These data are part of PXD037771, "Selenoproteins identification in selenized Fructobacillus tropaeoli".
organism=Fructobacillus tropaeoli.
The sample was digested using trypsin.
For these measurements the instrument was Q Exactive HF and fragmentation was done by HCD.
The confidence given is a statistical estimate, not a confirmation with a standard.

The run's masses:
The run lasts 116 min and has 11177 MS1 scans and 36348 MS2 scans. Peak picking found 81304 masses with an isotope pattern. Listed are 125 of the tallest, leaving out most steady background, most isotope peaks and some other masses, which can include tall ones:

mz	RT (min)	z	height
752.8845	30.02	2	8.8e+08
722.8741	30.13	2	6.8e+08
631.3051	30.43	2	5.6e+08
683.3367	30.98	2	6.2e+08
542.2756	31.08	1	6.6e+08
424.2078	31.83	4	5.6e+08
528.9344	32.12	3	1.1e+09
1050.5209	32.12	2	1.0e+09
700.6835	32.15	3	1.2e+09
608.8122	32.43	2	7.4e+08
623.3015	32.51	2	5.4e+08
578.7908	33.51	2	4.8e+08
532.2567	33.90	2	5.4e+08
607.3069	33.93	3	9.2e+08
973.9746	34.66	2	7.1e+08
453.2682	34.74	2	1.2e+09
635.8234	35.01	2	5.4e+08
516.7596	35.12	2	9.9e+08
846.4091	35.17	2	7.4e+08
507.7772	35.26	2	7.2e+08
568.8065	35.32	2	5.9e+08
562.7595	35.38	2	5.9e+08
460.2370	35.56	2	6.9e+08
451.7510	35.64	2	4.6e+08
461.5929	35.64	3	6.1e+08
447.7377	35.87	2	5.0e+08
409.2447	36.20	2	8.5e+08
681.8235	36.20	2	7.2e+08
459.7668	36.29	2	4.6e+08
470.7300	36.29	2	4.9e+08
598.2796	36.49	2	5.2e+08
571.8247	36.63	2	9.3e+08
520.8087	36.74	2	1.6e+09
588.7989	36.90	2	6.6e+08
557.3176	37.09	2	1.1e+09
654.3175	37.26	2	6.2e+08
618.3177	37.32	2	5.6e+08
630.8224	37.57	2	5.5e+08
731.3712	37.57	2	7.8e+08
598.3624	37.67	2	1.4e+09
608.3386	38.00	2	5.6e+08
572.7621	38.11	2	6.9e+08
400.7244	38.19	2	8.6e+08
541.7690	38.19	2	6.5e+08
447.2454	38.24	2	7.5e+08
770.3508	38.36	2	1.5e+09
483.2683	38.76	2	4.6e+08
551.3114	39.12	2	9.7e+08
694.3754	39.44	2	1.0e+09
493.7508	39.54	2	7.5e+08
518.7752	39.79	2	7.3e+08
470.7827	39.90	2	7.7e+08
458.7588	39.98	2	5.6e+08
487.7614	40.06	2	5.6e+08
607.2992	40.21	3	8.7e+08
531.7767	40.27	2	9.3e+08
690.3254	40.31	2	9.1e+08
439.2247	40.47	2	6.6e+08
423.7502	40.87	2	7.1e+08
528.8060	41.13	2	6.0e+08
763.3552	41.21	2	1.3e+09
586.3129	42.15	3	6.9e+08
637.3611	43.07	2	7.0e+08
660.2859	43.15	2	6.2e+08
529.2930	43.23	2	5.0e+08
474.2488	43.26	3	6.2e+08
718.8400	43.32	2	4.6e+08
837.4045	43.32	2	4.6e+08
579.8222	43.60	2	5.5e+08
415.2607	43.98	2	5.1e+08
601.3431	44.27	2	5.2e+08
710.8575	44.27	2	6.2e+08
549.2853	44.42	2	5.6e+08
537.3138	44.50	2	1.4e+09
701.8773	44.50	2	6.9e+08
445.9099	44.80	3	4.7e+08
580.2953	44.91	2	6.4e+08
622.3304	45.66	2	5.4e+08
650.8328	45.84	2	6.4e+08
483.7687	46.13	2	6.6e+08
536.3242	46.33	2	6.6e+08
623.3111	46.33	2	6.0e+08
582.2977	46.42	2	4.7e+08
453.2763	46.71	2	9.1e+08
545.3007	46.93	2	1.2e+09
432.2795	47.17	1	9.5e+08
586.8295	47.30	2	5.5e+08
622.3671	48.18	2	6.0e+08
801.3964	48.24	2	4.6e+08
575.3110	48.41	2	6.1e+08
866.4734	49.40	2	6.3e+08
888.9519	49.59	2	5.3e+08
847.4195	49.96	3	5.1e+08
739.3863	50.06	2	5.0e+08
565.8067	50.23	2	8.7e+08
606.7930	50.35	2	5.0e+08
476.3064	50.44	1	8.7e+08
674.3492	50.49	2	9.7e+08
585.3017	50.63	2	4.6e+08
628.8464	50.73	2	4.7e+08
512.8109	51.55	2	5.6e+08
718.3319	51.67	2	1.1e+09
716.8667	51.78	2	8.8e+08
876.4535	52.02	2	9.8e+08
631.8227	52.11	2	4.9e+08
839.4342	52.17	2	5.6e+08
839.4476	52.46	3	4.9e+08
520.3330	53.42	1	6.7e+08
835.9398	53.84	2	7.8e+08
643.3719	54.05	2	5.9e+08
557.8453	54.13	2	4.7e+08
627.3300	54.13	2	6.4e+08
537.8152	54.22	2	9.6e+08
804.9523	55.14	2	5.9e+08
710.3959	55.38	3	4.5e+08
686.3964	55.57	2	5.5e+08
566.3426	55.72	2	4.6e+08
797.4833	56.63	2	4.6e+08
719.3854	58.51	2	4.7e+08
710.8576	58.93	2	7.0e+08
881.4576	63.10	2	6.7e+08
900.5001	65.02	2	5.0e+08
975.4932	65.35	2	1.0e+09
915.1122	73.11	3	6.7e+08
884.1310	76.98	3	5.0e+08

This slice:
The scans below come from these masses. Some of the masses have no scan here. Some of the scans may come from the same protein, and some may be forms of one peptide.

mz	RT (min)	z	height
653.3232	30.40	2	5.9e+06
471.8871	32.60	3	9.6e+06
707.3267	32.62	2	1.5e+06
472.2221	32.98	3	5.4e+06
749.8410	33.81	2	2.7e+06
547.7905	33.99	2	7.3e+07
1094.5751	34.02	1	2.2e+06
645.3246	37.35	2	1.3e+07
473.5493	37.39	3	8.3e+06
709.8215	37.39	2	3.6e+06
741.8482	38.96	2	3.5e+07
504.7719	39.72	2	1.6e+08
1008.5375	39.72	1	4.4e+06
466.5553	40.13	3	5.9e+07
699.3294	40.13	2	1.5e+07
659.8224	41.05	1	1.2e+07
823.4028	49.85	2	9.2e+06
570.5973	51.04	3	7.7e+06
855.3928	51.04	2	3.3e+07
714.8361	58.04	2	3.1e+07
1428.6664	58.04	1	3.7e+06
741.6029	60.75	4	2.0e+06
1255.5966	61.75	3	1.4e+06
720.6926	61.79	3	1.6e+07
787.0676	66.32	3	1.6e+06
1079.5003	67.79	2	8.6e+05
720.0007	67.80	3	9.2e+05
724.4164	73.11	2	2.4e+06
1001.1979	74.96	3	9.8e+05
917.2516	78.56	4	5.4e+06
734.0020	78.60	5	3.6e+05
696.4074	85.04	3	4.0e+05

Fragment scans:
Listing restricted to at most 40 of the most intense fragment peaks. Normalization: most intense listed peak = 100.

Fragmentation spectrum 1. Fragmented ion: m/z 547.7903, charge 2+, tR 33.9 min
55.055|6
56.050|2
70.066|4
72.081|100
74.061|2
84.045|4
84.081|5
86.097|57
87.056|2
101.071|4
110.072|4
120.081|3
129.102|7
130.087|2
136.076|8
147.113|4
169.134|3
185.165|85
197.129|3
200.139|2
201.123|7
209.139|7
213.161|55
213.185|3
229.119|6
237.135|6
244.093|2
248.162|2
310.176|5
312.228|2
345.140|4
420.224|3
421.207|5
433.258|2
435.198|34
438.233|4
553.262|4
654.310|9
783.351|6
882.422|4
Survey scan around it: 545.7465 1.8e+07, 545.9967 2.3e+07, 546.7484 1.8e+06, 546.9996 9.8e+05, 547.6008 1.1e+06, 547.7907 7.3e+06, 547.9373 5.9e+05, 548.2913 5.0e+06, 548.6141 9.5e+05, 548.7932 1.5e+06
Peak annotations: y1 +K = 147.113, y2 +Y = 310.176, y3 +Q = 438.233, y4 +D = 553.262, y5 +T = 654.310, y6 +E = 783.351, y7 +V = 882.422, b2 +VL = 213.161, b3 +V = 312.228, y1-H2O = 129.102, y1-NH3 = 130.087, y3-H2O = 420.224, y3-NH3 = 421.207, a2 = 185.165, internal VE-CO = 201.123, internal VE = 229.119, internal DQ = 244.093, internal TDQ = 345.140, immonium V = 72.081, immonium T = 74.061, immonium E-H2O = 84.045, immonium K-NH3 = 84.081, immonium L/I = 86.097, immonium Q = 101.071, immonium Y = 136.076
Peptide: VLVETDQYK, probability 99%

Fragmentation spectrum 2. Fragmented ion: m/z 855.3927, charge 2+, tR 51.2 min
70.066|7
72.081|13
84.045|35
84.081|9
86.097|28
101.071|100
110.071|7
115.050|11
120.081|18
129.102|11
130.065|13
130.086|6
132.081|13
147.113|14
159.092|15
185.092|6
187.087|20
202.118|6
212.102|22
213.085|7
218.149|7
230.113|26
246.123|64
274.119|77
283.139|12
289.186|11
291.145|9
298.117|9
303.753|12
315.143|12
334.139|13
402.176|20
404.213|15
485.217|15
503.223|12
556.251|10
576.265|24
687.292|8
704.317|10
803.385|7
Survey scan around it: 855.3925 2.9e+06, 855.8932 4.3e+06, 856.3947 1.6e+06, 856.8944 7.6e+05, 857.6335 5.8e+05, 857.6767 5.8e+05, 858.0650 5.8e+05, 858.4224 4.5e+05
Peak annotations: y1 +K = 147.113, y2 +A = 218.149, y3 +A = 289.186, y4 +D = 404.213, y6 +GD = 576.265, y7 +Q = 704.317, y8 +V = 803.385, b2 +SW = 274.119, b3 +Q = 402.176, b4 +T = 503.223, y1-H2O = 129.102, y1-NH3 = 130.086, y7-NH3 = 687.292, b4-H2O = 485.217, b5-H2O = 556.251, a2 = 246.123, internal QT-CO = 202.118, internal QT-H2O = 212.102, internal QT = 230.113, internal WQ = 315.143, internal AFD = 334.139, immonium V = 72.081, immonium Q-NH3 = 84.045, immonium K-NH3 = 84.081, immonium Q = 101.071, immonium F = 120.081, immonium W = 159.092
Peptide: SWQTAFDAVQGDDAAK, probability 99%

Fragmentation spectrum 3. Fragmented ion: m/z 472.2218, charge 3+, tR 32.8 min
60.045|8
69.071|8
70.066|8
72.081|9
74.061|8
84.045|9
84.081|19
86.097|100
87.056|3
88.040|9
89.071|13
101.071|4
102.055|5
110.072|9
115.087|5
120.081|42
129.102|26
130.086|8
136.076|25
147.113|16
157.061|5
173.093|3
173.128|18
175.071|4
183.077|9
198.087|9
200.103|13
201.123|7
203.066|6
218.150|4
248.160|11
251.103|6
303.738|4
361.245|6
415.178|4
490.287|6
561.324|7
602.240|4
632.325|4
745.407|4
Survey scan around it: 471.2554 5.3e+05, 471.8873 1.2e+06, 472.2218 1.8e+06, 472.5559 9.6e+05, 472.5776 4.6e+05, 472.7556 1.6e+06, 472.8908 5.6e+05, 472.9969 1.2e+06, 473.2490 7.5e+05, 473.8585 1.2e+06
Peak annotations: none
Peptide: no peptide assigned

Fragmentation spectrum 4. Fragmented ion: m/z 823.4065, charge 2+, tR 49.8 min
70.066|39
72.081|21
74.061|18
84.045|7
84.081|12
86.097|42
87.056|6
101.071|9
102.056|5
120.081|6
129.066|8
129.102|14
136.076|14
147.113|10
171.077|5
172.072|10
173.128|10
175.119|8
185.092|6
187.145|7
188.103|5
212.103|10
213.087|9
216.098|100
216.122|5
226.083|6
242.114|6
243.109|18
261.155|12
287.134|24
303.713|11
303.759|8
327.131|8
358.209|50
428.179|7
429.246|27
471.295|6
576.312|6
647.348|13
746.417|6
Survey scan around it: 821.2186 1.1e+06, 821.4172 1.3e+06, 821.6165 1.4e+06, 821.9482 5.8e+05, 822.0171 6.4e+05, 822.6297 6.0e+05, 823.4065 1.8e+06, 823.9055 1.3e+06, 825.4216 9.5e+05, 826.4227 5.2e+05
Peak annotations: y1 +K = 147.113, y2 +N = 261.155, y3 +P = 358.209, y4 +A = 429.246, y5 +F = 576.312, y6 +A = 647.348, y7 +V = 746.417, b2 +TN = 216.098, b3 +A = 287.134, y1-H2O = 129.102, a1 = 74.061, a2 = 188.103, internal PD-CO = 185.092, internal PN = 212.103, internal PD = 213.087, internal PDN = 327.131, internal PDNT = 428.179, immonium P = 70.066, immonium V = 72.081, immonium K-NH3 = 84.081, immonium N = 87.056, immonium F = 120.081
Peptide: TNAPDNTWVAFAPNK, probability 99%

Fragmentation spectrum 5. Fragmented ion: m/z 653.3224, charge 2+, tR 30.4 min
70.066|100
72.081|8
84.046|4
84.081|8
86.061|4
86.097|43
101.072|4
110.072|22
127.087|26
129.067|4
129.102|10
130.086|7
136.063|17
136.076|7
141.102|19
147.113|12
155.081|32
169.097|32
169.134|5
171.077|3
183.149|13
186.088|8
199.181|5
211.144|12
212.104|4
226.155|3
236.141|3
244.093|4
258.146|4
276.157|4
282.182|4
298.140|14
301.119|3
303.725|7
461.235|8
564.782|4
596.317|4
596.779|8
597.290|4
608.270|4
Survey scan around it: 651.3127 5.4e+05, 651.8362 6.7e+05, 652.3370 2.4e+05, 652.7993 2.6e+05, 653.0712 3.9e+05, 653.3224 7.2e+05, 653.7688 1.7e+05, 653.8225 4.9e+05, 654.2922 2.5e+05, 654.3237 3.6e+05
Peak annotations: y1 +K = 147.113, y2 +E = 276.157, y4 +GQ = 461.235, y5 +M(ox) = 608.270, y11(2+) = 596.779, b2 +IP = 211.144, b3 +A = 282.182, y1-H2O = 129.102, y1-NH3 = 130.086, y2-H2O = 258.146, y11-CH4SO(2+) = 564.782, a2 = 183.149, internal PA-CO = 141.102, internal PA = 169.097, internal GQ = 186.088, internal PAE = 298.140, immonium P = 70.066, immonium E-H2O = 84.046, immonium K-NH3 = 84.081, immonium L/I = 86.097, immonium Q = 101.072
Peptide: IPAESSLM(ox)GQEK, probability 99%

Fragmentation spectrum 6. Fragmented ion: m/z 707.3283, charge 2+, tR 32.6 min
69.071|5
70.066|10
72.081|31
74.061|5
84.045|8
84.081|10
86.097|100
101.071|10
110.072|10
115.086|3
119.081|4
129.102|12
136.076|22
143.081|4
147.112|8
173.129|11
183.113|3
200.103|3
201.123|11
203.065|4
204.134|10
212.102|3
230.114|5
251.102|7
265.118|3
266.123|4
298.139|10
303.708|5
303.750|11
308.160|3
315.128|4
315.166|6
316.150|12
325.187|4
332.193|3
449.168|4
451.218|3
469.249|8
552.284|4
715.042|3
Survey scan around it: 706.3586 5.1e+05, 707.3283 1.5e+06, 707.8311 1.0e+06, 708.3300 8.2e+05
Peak annotations: y1 +K = 147.112, y2 +G = 204.134, y3 +Q = 332.193, y4 +H = 469.249, b2 +IS = 201.123, b3 +D = 316.150, y1-H2O = 129.102, y3-NH3 = 315.166, b2-H2O = 183.113, b3-H2O = 298.139, a2 = 173.129, internal SD = 203.065, internal YT = 265.118, internal HQ = 266.123, immonium T = 74.061, immonium Q-NH3 = 84.045, immonium K-NH3 = 84.081, immonium L/I = 86.097, immonium Q = 101.071, immonium H = 110.072, immonium Y = 136.076
Peptide: ISDYTAFM(ox)HQGK, probability 99%

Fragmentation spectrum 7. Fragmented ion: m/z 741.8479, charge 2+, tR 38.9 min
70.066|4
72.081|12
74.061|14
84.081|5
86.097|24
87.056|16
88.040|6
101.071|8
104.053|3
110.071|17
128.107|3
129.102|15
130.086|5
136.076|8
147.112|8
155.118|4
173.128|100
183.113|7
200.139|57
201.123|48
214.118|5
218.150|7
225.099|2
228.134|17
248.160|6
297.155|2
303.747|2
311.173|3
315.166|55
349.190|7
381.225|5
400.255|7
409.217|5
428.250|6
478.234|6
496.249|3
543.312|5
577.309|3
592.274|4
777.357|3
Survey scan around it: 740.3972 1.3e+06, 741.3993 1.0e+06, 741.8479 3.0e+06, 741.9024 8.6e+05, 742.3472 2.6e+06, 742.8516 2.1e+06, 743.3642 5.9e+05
Peak annotations: y1 +K = 147.112, y2 +A = 218.150, y3 +M = 349.190, y4 +E = 478.234, y5 +N = 592.274, y7 +NA = 777.357, b2 +TV = 201.123, b3 +N = 315.166, b4 +I = 428.250, y1-H2O = 129.102, y1-NH3 = 130.086, y2-H2O = 200.139, b2-H2O = 183.113, b3-H2O = 297.155, a1 = 74.061, a2 = 173.128, a4 = 400.255, internal VN = 214.118, internal NI = 228.134, immonium V = 72.081, immonium K-NH3 = 84.081, immonium L/I = 86.097, immonium N = 87.056, immonium D = 88.040, immonium M = 104.053, immonium Y = 136.076
Peptide: TVNIYDNANEMAK, probability 99%

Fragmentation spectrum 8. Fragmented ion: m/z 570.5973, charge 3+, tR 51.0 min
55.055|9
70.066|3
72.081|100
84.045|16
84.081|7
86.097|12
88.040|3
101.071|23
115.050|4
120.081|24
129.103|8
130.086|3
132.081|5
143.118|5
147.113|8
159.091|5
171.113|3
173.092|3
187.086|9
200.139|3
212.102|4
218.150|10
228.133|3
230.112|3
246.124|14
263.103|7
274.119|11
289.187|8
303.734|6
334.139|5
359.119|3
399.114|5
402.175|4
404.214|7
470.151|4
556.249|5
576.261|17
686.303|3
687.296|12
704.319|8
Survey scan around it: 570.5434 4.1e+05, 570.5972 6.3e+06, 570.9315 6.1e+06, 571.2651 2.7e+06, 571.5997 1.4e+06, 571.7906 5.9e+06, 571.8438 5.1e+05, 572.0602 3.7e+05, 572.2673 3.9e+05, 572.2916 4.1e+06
Same neutral mass as scan 2, at another charge and at about the same time. The peaks in common include that scan's b2, b3, y1, y2, y3, y4, y6 and y7.
Peak annotations: y1 +K = 147.113, y2 +A = 218.150, y3 +A = 289.187, y4 +D = 404.214, y6 +GD = 576.261, y7 +Q = 704.319, b2 +SW = 274.119, b3 +Q = 402.175, y1-H2O = 129.103, y1-NH3 = 130.086, y2-H2O = 200.139, y7-H2O = 686.303, y7-NH3 = 687.296, b5-H2O = 556.249, a2 = 246.124, internal AV-CO = 143.118, internal AV = 171.113, internal TA = 173.092, internal QT-H2O = 212.102, internal VQ = 228.133, internal QT = 230.112, internal FD = 263.103, internal AFD = 334.139, internal GDDA = 359.119, immonium V = 72.081, immonium Q-NH3 = 84.045, immonium K-NH3 = 84.081, immonium D = 88.040, immonium Q = 101.071, immonium F = 120.081, immonium W = 159.091
Peptide: SWQTAFDAVQGDDAAK, probability 99%

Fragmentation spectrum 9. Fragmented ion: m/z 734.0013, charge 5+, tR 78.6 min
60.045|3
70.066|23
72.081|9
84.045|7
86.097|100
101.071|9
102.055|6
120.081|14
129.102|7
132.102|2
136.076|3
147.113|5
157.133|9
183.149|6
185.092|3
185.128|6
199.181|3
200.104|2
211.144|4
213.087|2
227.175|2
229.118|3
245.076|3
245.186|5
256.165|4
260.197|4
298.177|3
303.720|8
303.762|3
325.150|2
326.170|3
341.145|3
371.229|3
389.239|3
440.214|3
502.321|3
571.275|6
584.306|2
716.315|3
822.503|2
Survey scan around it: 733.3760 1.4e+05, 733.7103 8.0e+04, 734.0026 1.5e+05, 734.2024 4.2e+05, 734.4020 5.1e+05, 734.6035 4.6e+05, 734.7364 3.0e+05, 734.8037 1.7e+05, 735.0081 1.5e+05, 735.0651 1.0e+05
Peak annotations: y1 +K = 147.113, y2 +L = 260.197, y3 +E = 389.239, y4 +L = 502.321, b2 +AL = 185.128, b3 +A = 256.165, b8 = 822.503, y1-H2O = 129.102, y3-H2O = 371.229, a2 = 157.133, internal PI-CO = 183.149, internal PS = 185.092, internal IL-CO = 199.181, internal AQ = 200.104, internal PI = 211.144, internal PD = 213.087, internal IL = 227.175, internal DI = 229.118, internal DE = 245.076, internal PIS = 298.177, internal PDI = 326.170, internal PSSALD = 571.275, internal PISSAQ = 584.306, immonium S = 60.045, immonium P = 70.066, immonium E-H2O = 84.045, immonium L/I = 86.097, immonium Q = 101.071, immonium E = 102.055, immonium F = 120.081
Peptide: ALALKPDILLLDEPSSALDPISSAQFEDTLLELK, probability 60%; alternatively another sequence or form, probability 40%

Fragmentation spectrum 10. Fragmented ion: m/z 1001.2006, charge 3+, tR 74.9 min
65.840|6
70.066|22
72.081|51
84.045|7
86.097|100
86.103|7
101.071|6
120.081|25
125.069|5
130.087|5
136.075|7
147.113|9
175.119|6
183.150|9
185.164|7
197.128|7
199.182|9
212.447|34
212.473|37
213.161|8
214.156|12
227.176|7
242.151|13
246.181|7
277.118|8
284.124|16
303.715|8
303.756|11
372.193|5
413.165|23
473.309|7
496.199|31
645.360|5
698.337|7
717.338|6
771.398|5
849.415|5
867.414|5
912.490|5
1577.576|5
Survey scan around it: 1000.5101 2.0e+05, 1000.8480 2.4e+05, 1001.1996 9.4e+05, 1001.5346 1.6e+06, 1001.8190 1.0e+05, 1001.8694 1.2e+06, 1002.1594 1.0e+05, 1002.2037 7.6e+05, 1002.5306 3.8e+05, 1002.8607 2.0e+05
Peak annotations: y1 +K = 147.113, y2 +V = 246.181, y5 +GGI = 473.309, y7 +GD = 645.360, b2 +QL = 242.151, y1-NH3 = 130.087, b3-NH3 = 372.193, b7-H2O = 849.415, a1 = 101.071, a2 = 214.156, internal LV-CO = 185.164, internal VP = 197.128, internal LI-CO = 199.182, internal LV = 213.161, internal LI = 227.176, internal FE = 277.118, internal PAD = 284.124, internal PADE = 413.165, immonium P = 70.066, immonium V = 72.081, immonium E-H2O = 84.045, immonium L/I = 86.097, immonium F = 120.081, immonium Y = 136.075
Peptide: QLFESYVPADETALVLIEPIQGDGGIVK, probability 60%; alternatively another sequence or form, probability 40%

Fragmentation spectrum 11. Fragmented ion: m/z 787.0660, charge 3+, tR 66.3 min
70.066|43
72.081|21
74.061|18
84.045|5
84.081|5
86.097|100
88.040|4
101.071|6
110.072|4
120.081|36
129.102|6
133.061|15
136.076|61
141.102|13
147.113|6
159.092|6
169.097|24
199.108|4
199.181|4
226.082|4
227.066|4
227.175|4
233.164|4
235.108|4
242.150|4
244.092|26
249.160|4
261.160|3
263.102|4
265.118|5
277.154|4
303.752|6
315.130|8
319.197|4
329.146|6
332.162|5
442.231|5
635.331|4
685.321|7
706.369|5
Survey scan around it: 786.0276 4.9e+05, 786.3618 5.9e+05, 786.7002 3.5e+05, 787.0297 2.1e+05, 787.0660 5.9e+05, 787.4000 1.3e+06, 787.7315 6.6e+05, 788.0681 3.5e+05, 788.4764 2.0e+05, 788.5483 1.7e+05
Peak annotations: y1 +K = 147.113, y1(2+) = 74.061, y3 +TA = 319.197, y6 +NTT = 635.331, y7 +A = 706.369, b2 +DQ = 244.092, b3 +A = 315.130, b6 +EQL = 685.321, y1-H2O = 129.102, b2-H2O = 226.082, b2-NH3 = 227.066, a1 = 88.040, internal PA-CO = 141.102, internal PA = 169.097, internal TP = 199.108, internal LI-CO = 199.181, internal LI = 227.175, internal AY = 235.108, internal QL = 242.150, internal LY-CO = 249.160, internal YT = 265.118, internal LY = 277.154, internal QAE = 329.146, internal PAY = 332.162, internal AEQL = 442.231, immonium P = 70.066, immonium E-H2O = 84.045, immonium K-NH3 = 84.081, immonium L/I = 86.097, immonium Q = 101.071, immonium F = 120.081, immonium Y = 136.076
Peptide: DQAEQLILYTPAYFANTTTAK, probability 90%

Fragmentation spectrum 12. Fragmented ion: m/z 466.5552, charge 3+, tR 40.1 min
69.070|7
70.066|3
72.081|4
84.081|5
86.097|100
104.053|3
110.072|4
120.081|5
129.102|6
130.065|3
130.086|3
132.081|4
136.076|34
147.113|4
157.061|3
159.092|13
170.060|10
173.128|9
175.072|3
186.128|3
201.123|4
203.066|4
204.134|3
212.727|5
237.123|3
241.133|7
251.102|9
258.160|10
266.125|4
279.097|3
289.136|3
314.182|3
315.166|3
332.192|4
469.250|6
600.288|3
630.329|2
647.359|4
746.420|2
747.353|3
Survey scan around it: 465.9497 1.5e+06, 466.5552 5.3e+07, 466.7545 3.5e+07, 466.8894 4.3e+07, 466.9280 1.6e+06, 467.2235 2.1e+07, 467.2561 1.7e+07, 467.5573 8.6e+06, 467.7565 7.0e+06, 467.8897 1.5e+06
Compared with scan 6, this peptide measures about 16.00 Da lighter. Recurring here: scan 6's b2, y1, y2, y3 and y4.
Peak annotations: y1 +K = 147.113, y2 +G = 204.134, y3 +Q = 332.192, y4 +H = 469.250, y5 +M = 600.288, y6 +F = 747.353, b2 +IS = 201.123, y1-H2O = 129.102, y1-NH3 = 130.086, y3-H2O = 314.182, y3-NH3 = 315.166, a2 = 173.128, internal SD-CO = 175.072, internal SD = 203.066, internal DY-CO = 251.102, internal HQ = 266.125, internal DY = 279.097, immonium K-NH3 = 84.081, immonium L/I = 86.097, immonium M = 104.053, immonium H = 110.072, immonium F = 120.081, immonium Y = 136.076
Peptide: ISDYTAFMHQGK, probability 99%

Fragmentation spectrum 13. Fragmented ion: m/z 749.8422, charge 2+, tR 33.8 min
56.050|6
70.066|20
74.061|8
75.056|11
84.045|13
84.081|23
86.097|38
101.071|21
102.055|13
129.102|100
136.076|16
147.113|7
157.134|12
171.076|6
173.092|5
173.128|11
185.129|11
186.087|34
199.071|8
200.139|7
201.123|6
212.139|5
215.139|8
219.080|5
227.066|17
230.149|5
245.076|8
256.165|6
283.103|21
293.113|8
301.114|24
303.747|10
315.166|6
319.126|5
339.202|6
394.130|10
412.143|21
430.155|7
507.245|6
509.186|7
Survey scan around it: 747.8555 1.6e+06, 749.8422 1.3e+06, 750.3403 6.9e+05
Compared with scan 7, this peptide measures about 15.99 Da heavier. Shared peaks include scan 7's b2, b3 and y1.
Peak annotations: y1 +K = 147.113, b2 +TV = 201.123, b3 +N = 315.166, y1-H2O = 129.102, y2-H2O = 200.139, a1 = 74.061, a2 = 173.128, immonium E-H2O = 84.045, immonium K-NH3 = 84.081, immonium L/I = 86.097, immonium E = 102.055, immonium Y = 136.076
Peptide: TVNIYDNANEM(ox)AK, probability 90%

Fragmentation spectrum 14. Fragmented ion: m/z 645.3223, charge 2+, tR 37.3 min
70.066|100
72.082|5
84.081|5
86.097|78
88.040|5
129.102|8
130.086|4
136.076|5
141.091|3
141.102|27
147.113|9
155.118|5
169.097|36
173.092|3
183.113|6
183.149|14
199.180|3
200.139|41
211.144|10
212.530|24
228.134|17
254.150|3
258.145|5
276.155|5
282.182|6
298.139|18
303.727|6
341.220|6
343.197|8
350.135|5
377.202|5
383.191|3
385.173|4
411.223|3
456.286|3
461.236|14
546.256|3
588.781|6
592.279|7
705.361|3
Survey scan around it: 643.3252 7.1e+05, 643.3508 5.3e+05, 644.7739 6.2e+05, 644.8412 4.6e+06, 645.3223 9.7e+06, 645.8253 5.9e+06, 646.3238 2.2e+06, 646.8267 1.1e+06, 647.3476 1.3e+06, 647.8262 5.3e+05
Against scan 5, this peptide measures about 16.00 Da lighter. Recurring here: that scan's b2, b3, y1, y2 and y4. Shifted by that mass, divided by the ion's charge: scan 5's y5 to 592.279, y11(2+) to 588.781.
Peak annotations: y1 +K = 147.113, y2 +E = 276.155, y4 +GQ = 461.236, y5 +M = 592.279, y6 +L = 705.361, y11(2+) = 588.781, b2 +IP = 211.144, b3 +A = 282.182, b4 +E = 411.223, y1-H2O = 129.102, y1-NH3 = 130.086, y2-H2O = 258.145, a2 = 183.149, internal PA-CO = 141.102, internal PA = 169.097, internal PAE = 298.139, internal PAES = 385.173, immonium P = 70.066, immonium K-NH3 = 84.081, immonium L/I = 86.097
Peptide: IPAESSLMGQEK, probability 99%

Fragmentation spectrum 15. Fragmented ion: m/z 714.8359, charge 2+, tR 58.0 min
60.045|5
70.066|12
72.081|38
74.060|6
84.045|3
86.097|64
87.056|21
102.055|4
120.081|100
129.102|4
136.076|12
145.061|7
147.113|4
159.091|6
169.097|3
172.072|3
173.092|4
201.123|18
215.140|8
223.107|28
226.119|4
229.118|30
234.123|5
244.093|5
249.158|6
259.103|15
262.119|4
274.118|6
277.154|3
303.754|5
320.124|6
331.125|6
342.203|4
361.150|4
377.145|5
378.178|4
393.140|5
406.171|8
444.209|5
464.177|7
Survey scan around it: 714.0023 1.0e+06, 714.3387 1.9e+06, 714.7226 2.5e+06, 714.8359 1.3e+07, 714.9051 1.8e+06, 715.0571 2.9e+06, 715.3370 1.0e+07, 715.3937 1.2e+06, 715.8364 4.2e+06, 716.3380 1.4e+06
Peak annotations: y2 +FG = 223.107, b2 +VE = 229.118, b3 +L = 342.203, y3-NH3 = 320.124, y4-NH3 = 377.145, y5-NH3 = 464.177, a2 = 201.123, internal SG = 145.061, internal GN = 172.072, internal LT = 215.140, internal NF-CO = 234.123, internal YI-CO = 249.158, internal SGN = 259.103, internal NF = 262.119, internal YI = 277.154, internal TND = 331.125, internal NDY = 393.140, internal SGNF = 406.171, internal LTND = 444.209, immonium S = 60.045, immonium V = 72.081, immonium T = 74.060, immonium E-H2O = 84.045, immonium L/I = 86.097, immonium N = 87.056, immonium E = 102.055, immonium F = 120.081, immonium Y = 136.076
Peptide: VELTNDYISGNFG, probability 90%

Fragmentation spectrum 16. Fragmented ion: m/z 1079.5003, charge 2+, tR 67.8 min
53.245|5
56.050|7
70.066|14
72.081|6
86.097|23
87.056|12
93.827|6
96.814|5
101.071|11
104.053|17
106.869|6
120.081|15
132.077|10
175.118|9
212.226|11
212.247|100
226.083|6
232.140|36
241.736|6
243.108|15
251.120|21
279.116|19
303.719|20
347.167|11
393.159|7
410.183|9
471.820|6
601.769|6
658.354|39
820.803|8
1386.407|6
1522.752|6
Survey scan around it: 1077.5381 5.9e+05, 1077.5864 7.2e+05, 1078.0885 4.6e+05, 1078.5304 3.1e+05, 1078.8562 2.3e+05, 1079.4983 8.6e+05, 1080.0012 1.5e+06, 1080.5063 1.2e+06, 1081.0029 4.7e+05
Peak annotations: y1 +R = 175.118, y2 +G = 232.140, y3 +D = 347.167, y6 +PTL = 658.354, b2 +MF = 279.116, b3 +N = 393.159, a2 = 251.120, internal NQ = 243.108, immonium P = 70.066, immonium V = 72.081, immonium L/I = 86.097, immonium N = 87.056, immonium Q = 101.071, immonium M = 104.053, immonium F = 120.081
Peptide: MFNQQDFLVFDDPTLDGR, probability 90%

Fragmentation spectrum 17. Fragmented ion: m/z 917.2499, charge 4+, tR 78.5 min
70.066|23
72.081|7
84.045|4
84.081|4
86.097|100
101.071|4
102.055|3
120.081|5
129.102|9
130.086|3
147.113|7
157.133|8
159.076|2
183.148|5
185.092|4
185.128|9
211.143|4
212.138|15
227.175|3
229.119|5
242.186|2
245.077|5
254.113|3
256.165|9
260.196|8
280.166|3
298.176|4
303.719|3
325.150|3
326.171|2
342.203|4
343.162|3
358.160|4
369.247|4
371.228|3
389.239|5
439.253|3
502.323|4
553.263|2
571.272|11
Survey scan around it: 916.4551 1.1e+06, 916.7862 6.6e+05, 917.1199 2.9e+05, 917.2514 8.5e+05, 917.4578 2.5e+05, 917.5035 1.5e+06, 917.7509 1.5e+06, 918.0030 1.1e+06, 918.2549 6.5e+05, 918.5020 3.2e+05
Peak annotations: y1 +K = 147.113, y2 +L = 260.196, y3 +E = 389.239, y4 +L = 502.323, b2 +AL = 185.128, b3 +A = 256.165, b4 +L = 369.247, y1-H2O = 129.102, y1-NH3 = 130.086, y2-H2O = 242.186, y3-H2O = 371.228, a2 = 157.133, internal SA = 159.076, internal PI-CO = 183.148, internal PS = 185.092, internal PI = 211.143, internal IL = 227.175, internal DI = 229.119, internal DE = 245.077, internal PIS-H2O = 280.166, internal PIS = 298.176, internal PDI = 326.171, internal DIL = 342.203, internal PSSA = 343.162, internal LDE = 358.160, internal PDIL = 439.253, internal PSSALD = 571.272, immonium P = 70.066, immonium E-H2O = 84.045, immonium K-NH3 = 84.081, immonium L/I = 86.097, immonium Q = 101.071, immonium E = 102.055, immonium F = 120.081
Peptide: ALALKPDILLLDEPSSALDPISSAQFEDTLLELK, probability 60%; alternatively another sequence or form, probability 40%

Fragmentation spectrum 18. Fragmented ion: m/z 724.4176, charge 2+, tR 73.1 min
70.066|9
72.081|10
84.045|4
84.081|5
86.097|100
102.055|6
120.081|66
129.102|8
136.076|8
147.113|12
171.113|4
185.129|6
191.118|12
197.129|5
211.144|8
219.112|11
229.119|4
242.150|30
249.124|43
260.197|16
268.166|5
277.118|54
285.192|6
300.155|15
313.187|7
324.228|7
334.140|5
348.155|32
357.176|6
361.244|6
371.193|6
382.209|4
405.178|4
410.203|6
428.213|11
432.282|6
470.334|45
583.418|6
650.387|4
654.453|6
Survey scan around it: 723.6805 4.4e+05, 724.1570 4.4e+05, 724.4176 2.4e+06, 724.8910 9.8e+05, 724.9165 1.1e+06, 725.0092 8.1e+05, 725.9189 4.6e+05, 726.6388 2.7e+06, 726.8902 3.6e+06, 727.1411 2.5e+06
Peak annotations: y1 +K = 147.113, y2 +L = 260.197, y4 +PI = 470.334, y5 +L = 583.418, y6 +A = 654.453, b2 +FE = 277.118, b3 +A = 348.155, y1-H2O = 129.102, a2 = 249.124, internal LA = 185.129, internal AF-CO = 191.118, internal LP = 211.144, internal AF = 219.112, internal DL = 229.119, internal ADL = 300.155, internal LPI = 324.228, internal FAD = 334.140, internal ADLA = 371.193, internal AFAD = 405.178, immonium P = 70.066, immonium E-H2O = 84.045, immonium K-NH3 = 84.081, immonium L/I = 86.097, immonium E = 102.055, immonium F = 120.081
Peptide: FEAFADLALPILK, probability 90%

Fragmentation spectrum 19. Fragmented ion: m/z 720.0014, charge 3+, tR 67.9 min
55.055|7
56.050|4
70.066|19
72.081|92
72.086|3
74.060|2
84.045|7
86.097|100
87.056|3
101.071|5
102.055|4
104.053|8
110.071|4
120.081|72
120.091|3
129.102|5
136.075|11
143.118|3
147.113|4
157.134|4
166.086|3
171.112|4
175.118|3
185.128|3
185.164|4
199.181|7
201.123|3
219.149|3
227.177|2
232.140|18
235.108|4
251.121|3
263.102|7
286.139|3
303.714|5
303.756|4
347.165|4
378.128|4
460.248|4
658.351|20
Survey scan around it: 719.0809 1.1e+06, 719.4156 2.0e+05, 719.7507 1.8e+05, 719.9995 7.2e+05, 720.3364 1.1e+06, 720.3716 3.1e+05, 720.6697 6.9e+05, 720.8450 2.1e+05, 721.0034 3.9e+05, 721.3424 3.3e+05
Same neutral mass as scan 16, in a different charge state and at about the same time. The peaks in common include that scan's y1, y2, y3 and y6.
Peak annotations: y1 +R = 175.118, y2 +G = 232.140, y3 +D = 347.165, y4 +L = 460.248, y6 +PT = 658.351, a2 = 251.121, internal DF-CO = 235.108, internal DF = 263.102, internal LDG = 286.139, internal FDD = 378.128, immonium P = 70.066, immonium V = 72.081, immonium T = 74.060, immonium Q-NH3 = 84.045, immonium L/I = 86.097, immonium N = 87.056, immonium Q = 101.071, immonium M = 104.053, immonium F = 120.081
Peptide: MFNQQDFLVFDDPTLDGR, probability 90%

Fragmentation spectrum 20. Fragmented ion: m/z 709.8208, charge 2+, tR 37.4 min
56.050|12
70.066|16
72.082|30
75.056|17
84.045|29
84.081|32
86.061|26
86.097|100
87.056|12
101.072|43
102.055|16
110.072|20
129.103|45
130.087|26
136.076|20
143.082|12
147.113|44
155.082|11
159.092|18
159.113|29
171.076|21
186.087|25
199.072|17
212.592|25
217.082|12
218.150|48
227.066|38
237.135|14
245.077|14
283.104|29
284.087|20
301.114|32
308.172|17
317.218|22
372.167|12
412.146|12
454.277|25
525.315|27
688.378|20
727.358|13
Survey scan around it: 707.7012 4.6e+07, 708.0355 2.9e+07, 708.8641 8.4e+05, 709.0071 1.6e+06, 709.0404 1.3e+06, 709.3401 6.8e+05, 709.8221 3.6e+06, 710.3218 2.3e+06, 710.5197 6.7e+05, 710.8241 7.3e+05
Peak annotations: y1 +K = 147.113, y2 +A = 218.150, y3 +V = 317.218, y4 +H = 454.277, y5 +A = 525.315, y6 +Y = 688.378, b2 +ED = 245.077, y1-H2O = 129.103, y1-NH3 = 130.087, b2-H2O = 227.066, b3-H2O = 284.087, b4-H2O = 412.146, a1 = 102.055, a2 = 217.082, internal GQ = 186.087, internal HV = 237.135, internal DGQ = 301.114, internal AHV = 308.172, internal YAH = 372.167, immonium V = 72.082, immonium E-H2O = 84.045, immonium K-NH3 = 84.081, immonium Q = 101.072, immonium H = 110.072, immonium Y = 136.076, immonium W = 159.092
Peptide: EDGQDWYAHVAK, probability 99%

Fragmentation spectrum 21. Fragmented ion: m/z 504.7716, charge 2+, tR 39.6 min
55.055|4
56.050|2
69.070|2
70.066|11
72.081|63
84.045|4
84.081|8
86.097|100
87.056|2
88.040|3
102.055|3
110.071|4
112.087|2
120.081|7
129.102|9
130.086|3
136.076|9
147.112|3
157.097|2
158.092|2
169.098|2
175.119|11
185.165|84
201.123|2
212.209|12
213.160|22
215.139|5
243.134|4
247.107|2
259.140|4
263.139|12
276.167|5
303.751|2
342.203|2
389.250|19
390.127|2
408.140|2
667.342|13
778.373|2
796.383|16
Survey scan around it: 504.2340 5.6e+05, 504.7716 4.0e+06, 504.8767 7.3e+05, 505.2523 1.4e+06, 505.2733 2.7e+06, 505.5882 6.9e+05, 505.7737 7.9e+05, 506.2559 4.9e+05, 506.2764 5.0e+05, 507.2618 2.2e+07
Peak annotations: y1 +R = 175.119, y2 +T = 276.167, y3 +L = 389.250, y5 +YD = 667.342, y6 +E = 796.383, b2 +VI = 213.160, b3 +E = 342.203, y1-NH3 = 158.092, y2-NH3 = 259.140, y6-H2O = 778.373, a2 = 185.165, internal LT = 215.139, internal IE = 243.134, internal EYD-H2O = 390.127, internal EYD = 408.140, immonium V = 72.081, immonium E-H2O = 84.045, immonium L/I = 86.097, immonium D = 88.040, immonium E = 102.055, immonium R-NH3 = 112.087, immonium Y = 136.076
Peptide: VIEYDLTR, probability 99%

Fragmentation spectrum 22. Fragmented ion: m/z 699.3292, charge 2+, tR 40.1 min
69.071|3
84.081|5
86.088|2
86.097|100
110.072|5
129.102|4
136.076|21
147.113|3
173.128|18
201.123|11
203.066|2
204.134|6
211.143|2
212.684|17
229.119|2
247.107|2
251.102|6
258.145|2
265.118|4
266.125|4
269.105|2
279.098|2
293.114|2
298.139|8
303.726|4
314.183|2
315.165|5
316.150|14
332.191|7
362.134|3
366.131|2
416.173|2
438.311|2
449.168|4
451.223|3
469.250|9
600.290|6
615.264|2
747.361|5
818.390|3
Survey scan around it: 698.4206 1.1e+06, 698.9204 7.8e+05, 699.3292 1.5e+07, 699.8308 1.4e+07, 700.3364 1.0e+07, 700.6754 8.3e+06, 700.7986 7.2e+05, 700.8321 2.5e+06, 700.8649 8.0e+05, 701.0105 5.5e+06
The same neutral mass as scan 12, in a different charge state and at about the same time. Recurring here: scan 12's b2, y1, y2, y3, y4, y5 and y6.
Peak annotations: y1 +K = 147.113, y2 +G = 204.134, y3 +Q = 332.191, y4 +H = 469.250, y5 +M = 600.290, y6 +F = 747.361, y7 +A = 818.390, b2 +IS = 201.123, b3 +D = 316.150, y1-H2O = 129.102, y3-H2O = 314.183, y3-NH3 = 315.165, y8-H2O(2+) = 451.223, b3-H2O = 298.139, a2 = 173.128, internal SD = 203.066, internal YT-H2O = 247.107, internal DY-CO = 251.102, internal YT = 265.118, internal HQ = 266.125, internal MH = 269.105, internal DY = 279.098, internal SDY = 366.131, internal FMH = 416.173, immonium K-NH3 = 84.081, immonium L/I = 86.097, immonium H = 110.072, immonium Y = 136.076
Peptide: ISDYTAFMHQGK, probability 99%

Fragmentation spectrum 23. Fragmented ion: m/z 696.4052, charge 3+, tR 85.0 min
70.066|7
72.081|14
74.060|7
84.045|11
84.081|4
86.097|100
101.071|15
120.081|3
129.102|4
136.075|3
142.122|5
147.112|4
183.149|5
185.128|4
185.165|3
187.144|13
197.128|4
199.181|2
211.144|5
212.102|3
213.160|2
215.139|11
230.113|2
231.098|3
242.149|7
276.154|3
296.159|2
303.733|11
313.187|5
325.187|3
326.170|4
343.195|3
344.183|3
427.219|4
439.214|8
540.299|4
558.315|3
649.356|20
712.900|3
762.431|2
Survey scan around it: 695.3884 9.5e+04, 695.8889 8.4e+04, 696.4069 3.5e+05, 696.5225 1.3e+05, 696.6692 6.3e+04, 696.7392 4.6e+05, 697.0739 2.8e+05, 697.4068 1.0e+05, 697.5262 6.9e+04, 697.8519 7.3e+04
Peak annotations: y1 +K = 147.112, y1(2+) = 74.060, y2 +E = 276.154, y3 +Y = 439.214, y5 +PI = 649.356, y5(2+) = 325.187, y6 +L = 762.431, b2 +LT = 215.139, b3 +E = 344.183, b5 +TL = 558.315, y1-H2O = 129.102, b2-H2O = 197.128, b3-H2O = 326.170, b4-H2O = 427.219, b5-H2O = 540.299, a2 = 187.144, internal LP-CO = 183.149, internal AL = 185.128, internal LP = 211.144, internal QT-H2O = 212.102, internal QT = 230.113, internal TE = 231.098, internal IQ = 242.149, internal IQA = 313.187, internal LQT = 343.195, immonium P = 70.066, immonium E-H2O = 84.045, immonium K-NH3 = 84.081, immonium L/I = 86.097, immonium Q = 101.071, immonium Y = 136.075
Peptide: LTETLIQALQTLLPIYEK, probability 90%

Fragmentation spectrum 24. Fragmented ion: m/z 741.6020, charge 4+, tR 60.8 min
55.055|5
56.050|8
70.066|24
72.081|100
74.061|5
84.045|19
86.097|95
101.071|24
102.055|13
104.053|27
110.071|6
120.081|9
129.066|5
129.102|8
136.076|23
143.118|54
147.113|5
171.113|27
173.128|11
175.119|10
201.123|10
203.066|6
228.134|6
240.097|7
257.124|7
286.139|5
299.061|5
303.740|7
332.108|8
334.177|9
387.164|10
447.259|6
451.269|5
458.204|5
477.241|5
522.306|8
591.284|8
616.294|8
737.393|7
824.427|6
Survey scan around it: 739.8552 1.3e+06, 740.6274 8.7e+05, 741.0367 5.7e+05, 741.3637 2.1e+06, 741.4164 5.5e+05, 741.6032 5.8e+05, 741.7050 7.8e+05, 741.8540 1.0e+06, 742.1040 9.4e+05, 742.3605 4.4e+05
Peak annotations: none
Peptide: no reliable match

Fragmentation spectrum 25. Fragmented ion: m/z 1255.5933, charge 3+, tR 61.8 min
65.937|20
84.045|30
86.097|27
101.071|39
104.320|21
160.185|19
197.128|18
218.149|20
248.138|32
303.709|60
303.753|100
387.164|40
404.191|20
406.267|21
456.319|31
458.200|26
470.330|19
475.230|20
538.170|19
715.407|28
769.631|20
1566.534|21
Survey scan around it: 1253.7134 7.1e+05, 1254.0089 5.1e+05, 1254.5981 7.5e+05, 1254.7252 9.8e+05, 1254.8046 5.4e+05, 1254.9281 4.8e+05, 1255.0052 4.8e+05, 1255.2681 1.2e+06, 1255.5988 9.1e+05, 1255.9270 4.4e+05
Peak annotations: y2 +AK = 218.149, b3 +QFQ = 404.191, b4 +A = 475.230, b3-NH3 = 387.164, b4-NH3 = 458.200, a1 = 101.071, a2 = 248.138, immonium E-H2O = 84.045, immonium L/I = 86.097
Peptide: QFQAIQMTVQQMMQAQQ(deam)QPTPDQEKEWDAVAK selected as M+2, probability 5%; alternatively QFQAIQ(deam)MTVQQMMQAQQQPTPDQEKEWDAVAK selected as M+2, probability 5%; alternatively QFQAIQMTVQQMMQAQ(deam)QQPTPDQEKEWDAVAK selected as M+2, probability 5%; alternatively QFQAIQMTVQQMMQAQQQPTPDQ(deam)EKEWDAVAK selected as M+2, probability 5%; alternatively another sequence or form, probability 80%

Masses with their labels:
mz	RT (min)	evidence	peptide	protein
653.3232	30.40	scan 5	IPAESSLM(ox)GQEK	a variant or close relative of UPF0637 family (YktB) (A0ABM9MZJ3)
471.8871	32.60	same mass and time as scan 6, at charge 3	ISDYTAFM(ox)HQGK	ATPase component (PstB) (A0A3F3GZ30)
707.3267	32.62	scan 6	ISDYTAFM(ox)HQGK	ATPase component (PstB) (A0A3F3GZ30)
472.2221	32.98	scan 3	unknown	-
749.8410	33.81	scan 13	TVNIYDNANEM(ox)AK	UPF0342 protein FTRO_0021070 (A0A3F3H8Y4)
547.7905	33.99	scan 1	VLVETDQYK	UPF0342 protein FTRO_0021070 (A0A3F3H8Y4)
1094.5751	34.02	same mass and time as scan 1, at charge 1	VLVETDQYK	UPF0342 protein FTRO_0021070 (A0A3F3H8Y4)
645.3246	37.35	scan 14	IPAESSLMGQEK	a variant or close relative of UPF0637 family (YktB) (A0ABM9MZJ3)
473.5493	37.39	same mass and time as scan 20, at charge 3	EDGQDWYAHVAK	UPF0637 family (YktB) (A0ABM9MZJ3)
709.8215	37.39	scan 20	EDGQDWYAHVAK	UPF0637 family (YktB) (A0ABM9MZJ3)
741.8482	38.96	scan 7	TVNIYDNANEMAK	UPF0342 protein FTRO_0021070 (A0A3F3H8Y4)
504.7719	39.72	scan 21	VIEYDLTR	ATPase component (PstB) (A0A3F3GZ30)
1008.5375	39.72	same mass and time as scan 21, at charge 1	VIEYDLTR	ATPase component (PstB) (A0A3F3GZ30)
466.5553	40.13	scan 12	ISDYTAFMHQGK	ATPase component (PstB) (A0A3F3GZ30)
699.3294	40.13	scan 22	ISDYTAFMHQGK	ATPase component (PstB) (A0A3F3GZ30)
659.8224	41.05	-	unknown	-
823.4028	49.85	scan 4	TNAPDNTWVAFAPNK	UPF0637 family (YktB) (A0ABM9MZJ3)
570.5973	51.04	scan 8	SWQTAFDAVQGDDAAK	UPF0342 protein FTRO_0021070 (A0A3F3H8Y4)
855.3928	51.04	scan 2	SWQTAFDAVQGDDAAK	UPF0342 protein FTRO_0021070 (A0A3F3H8Y4)
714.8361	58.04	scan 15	VELTNDYISGNFG	ATPase component (PstB) (A0A3F3GZ30)
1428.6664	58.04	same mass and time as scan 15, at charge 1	VELTNDYISGNFG	ATPase component (PstB) (A0A3F3GZ30)
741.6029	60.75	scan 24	unknown	-
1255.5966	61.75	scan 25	QFQAIQMTVQQMMQAQQ(deam)QPTPDQEKEWDAVAK selected as M+2 (only a guess)	UPF0342 protein FTRO_0021070 (A0A3F3H8Y4), if the peptide is right
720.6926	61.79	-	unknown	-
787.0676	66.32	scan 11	DQAEQLILYTPAYFANTTTAK	Acetylornithine aminotransferase/4-aminobutyrate aminotransferase (ArgD) (A0ABN9Z045)
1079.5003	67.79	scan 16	MFNQQDFLVFDDPTLDGR	UPF0637 family (YktB) (A0ABM9MZJ3)
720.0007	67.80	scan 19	MFNQQDFLVFDDPTLDGR	UPF0637 family (YktB) (A0ABM9MZJ3)
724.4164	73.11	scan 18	FEAFADLALPILK	UPF0637 family (YktB) (A0ABM9MZJ3)
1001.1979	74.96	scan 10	QLFESYVPADETALVLIEPIQGDGGIVK (uncertain)	Acetylornithine aminotransferase/4-aminobutyrate aminotransferase (ArgD) (A0ABN9Z045), if the peptide is right
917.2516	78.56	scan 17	ALALKPDILLLDEPSSALDPISSAQFEDTLLELK (uncertain)	ATPase component (PstB) (A0A3F3GZ30), if the peptide is right
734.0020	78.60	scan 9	ALALKPDILLLDEPSSALDPISSAQFEDTLLELK (uncertain)	ATPase component (PstB) (A0A3F3GZ30), if the peptide is right
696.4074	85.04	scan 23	LTETLIQALQTLLPIYEK	UPF0637 family (YktB) (A0ABM9MZJ3)

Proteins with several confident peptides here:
- Scans 1, 2, 7, 8 and 13: 3 peptides of UPF0342 protein FTRO_0021070 (FTRO_0021070, A0A3F3H8Y4). These scans cover residues 2-39 of its 118 residues. Scan 25 may belong here too.
- Scans 4, 5, 14, 16, 18, 19, 20 and 23: 6 peptides of UPF0637 family (YktB) (R53137_KAKDMLNK_01324, A0ABM9MZJ3) or of its close relatives.
- Scans 6, 12, 15, 21 and 22: 3 peptides of ATPase component (PstB) (FTRO_0013610, A0A3F3GZ30). These scans cover residues 241-260 and 268-280 of its 280 residues. Scans 9 and 17 may belong here too.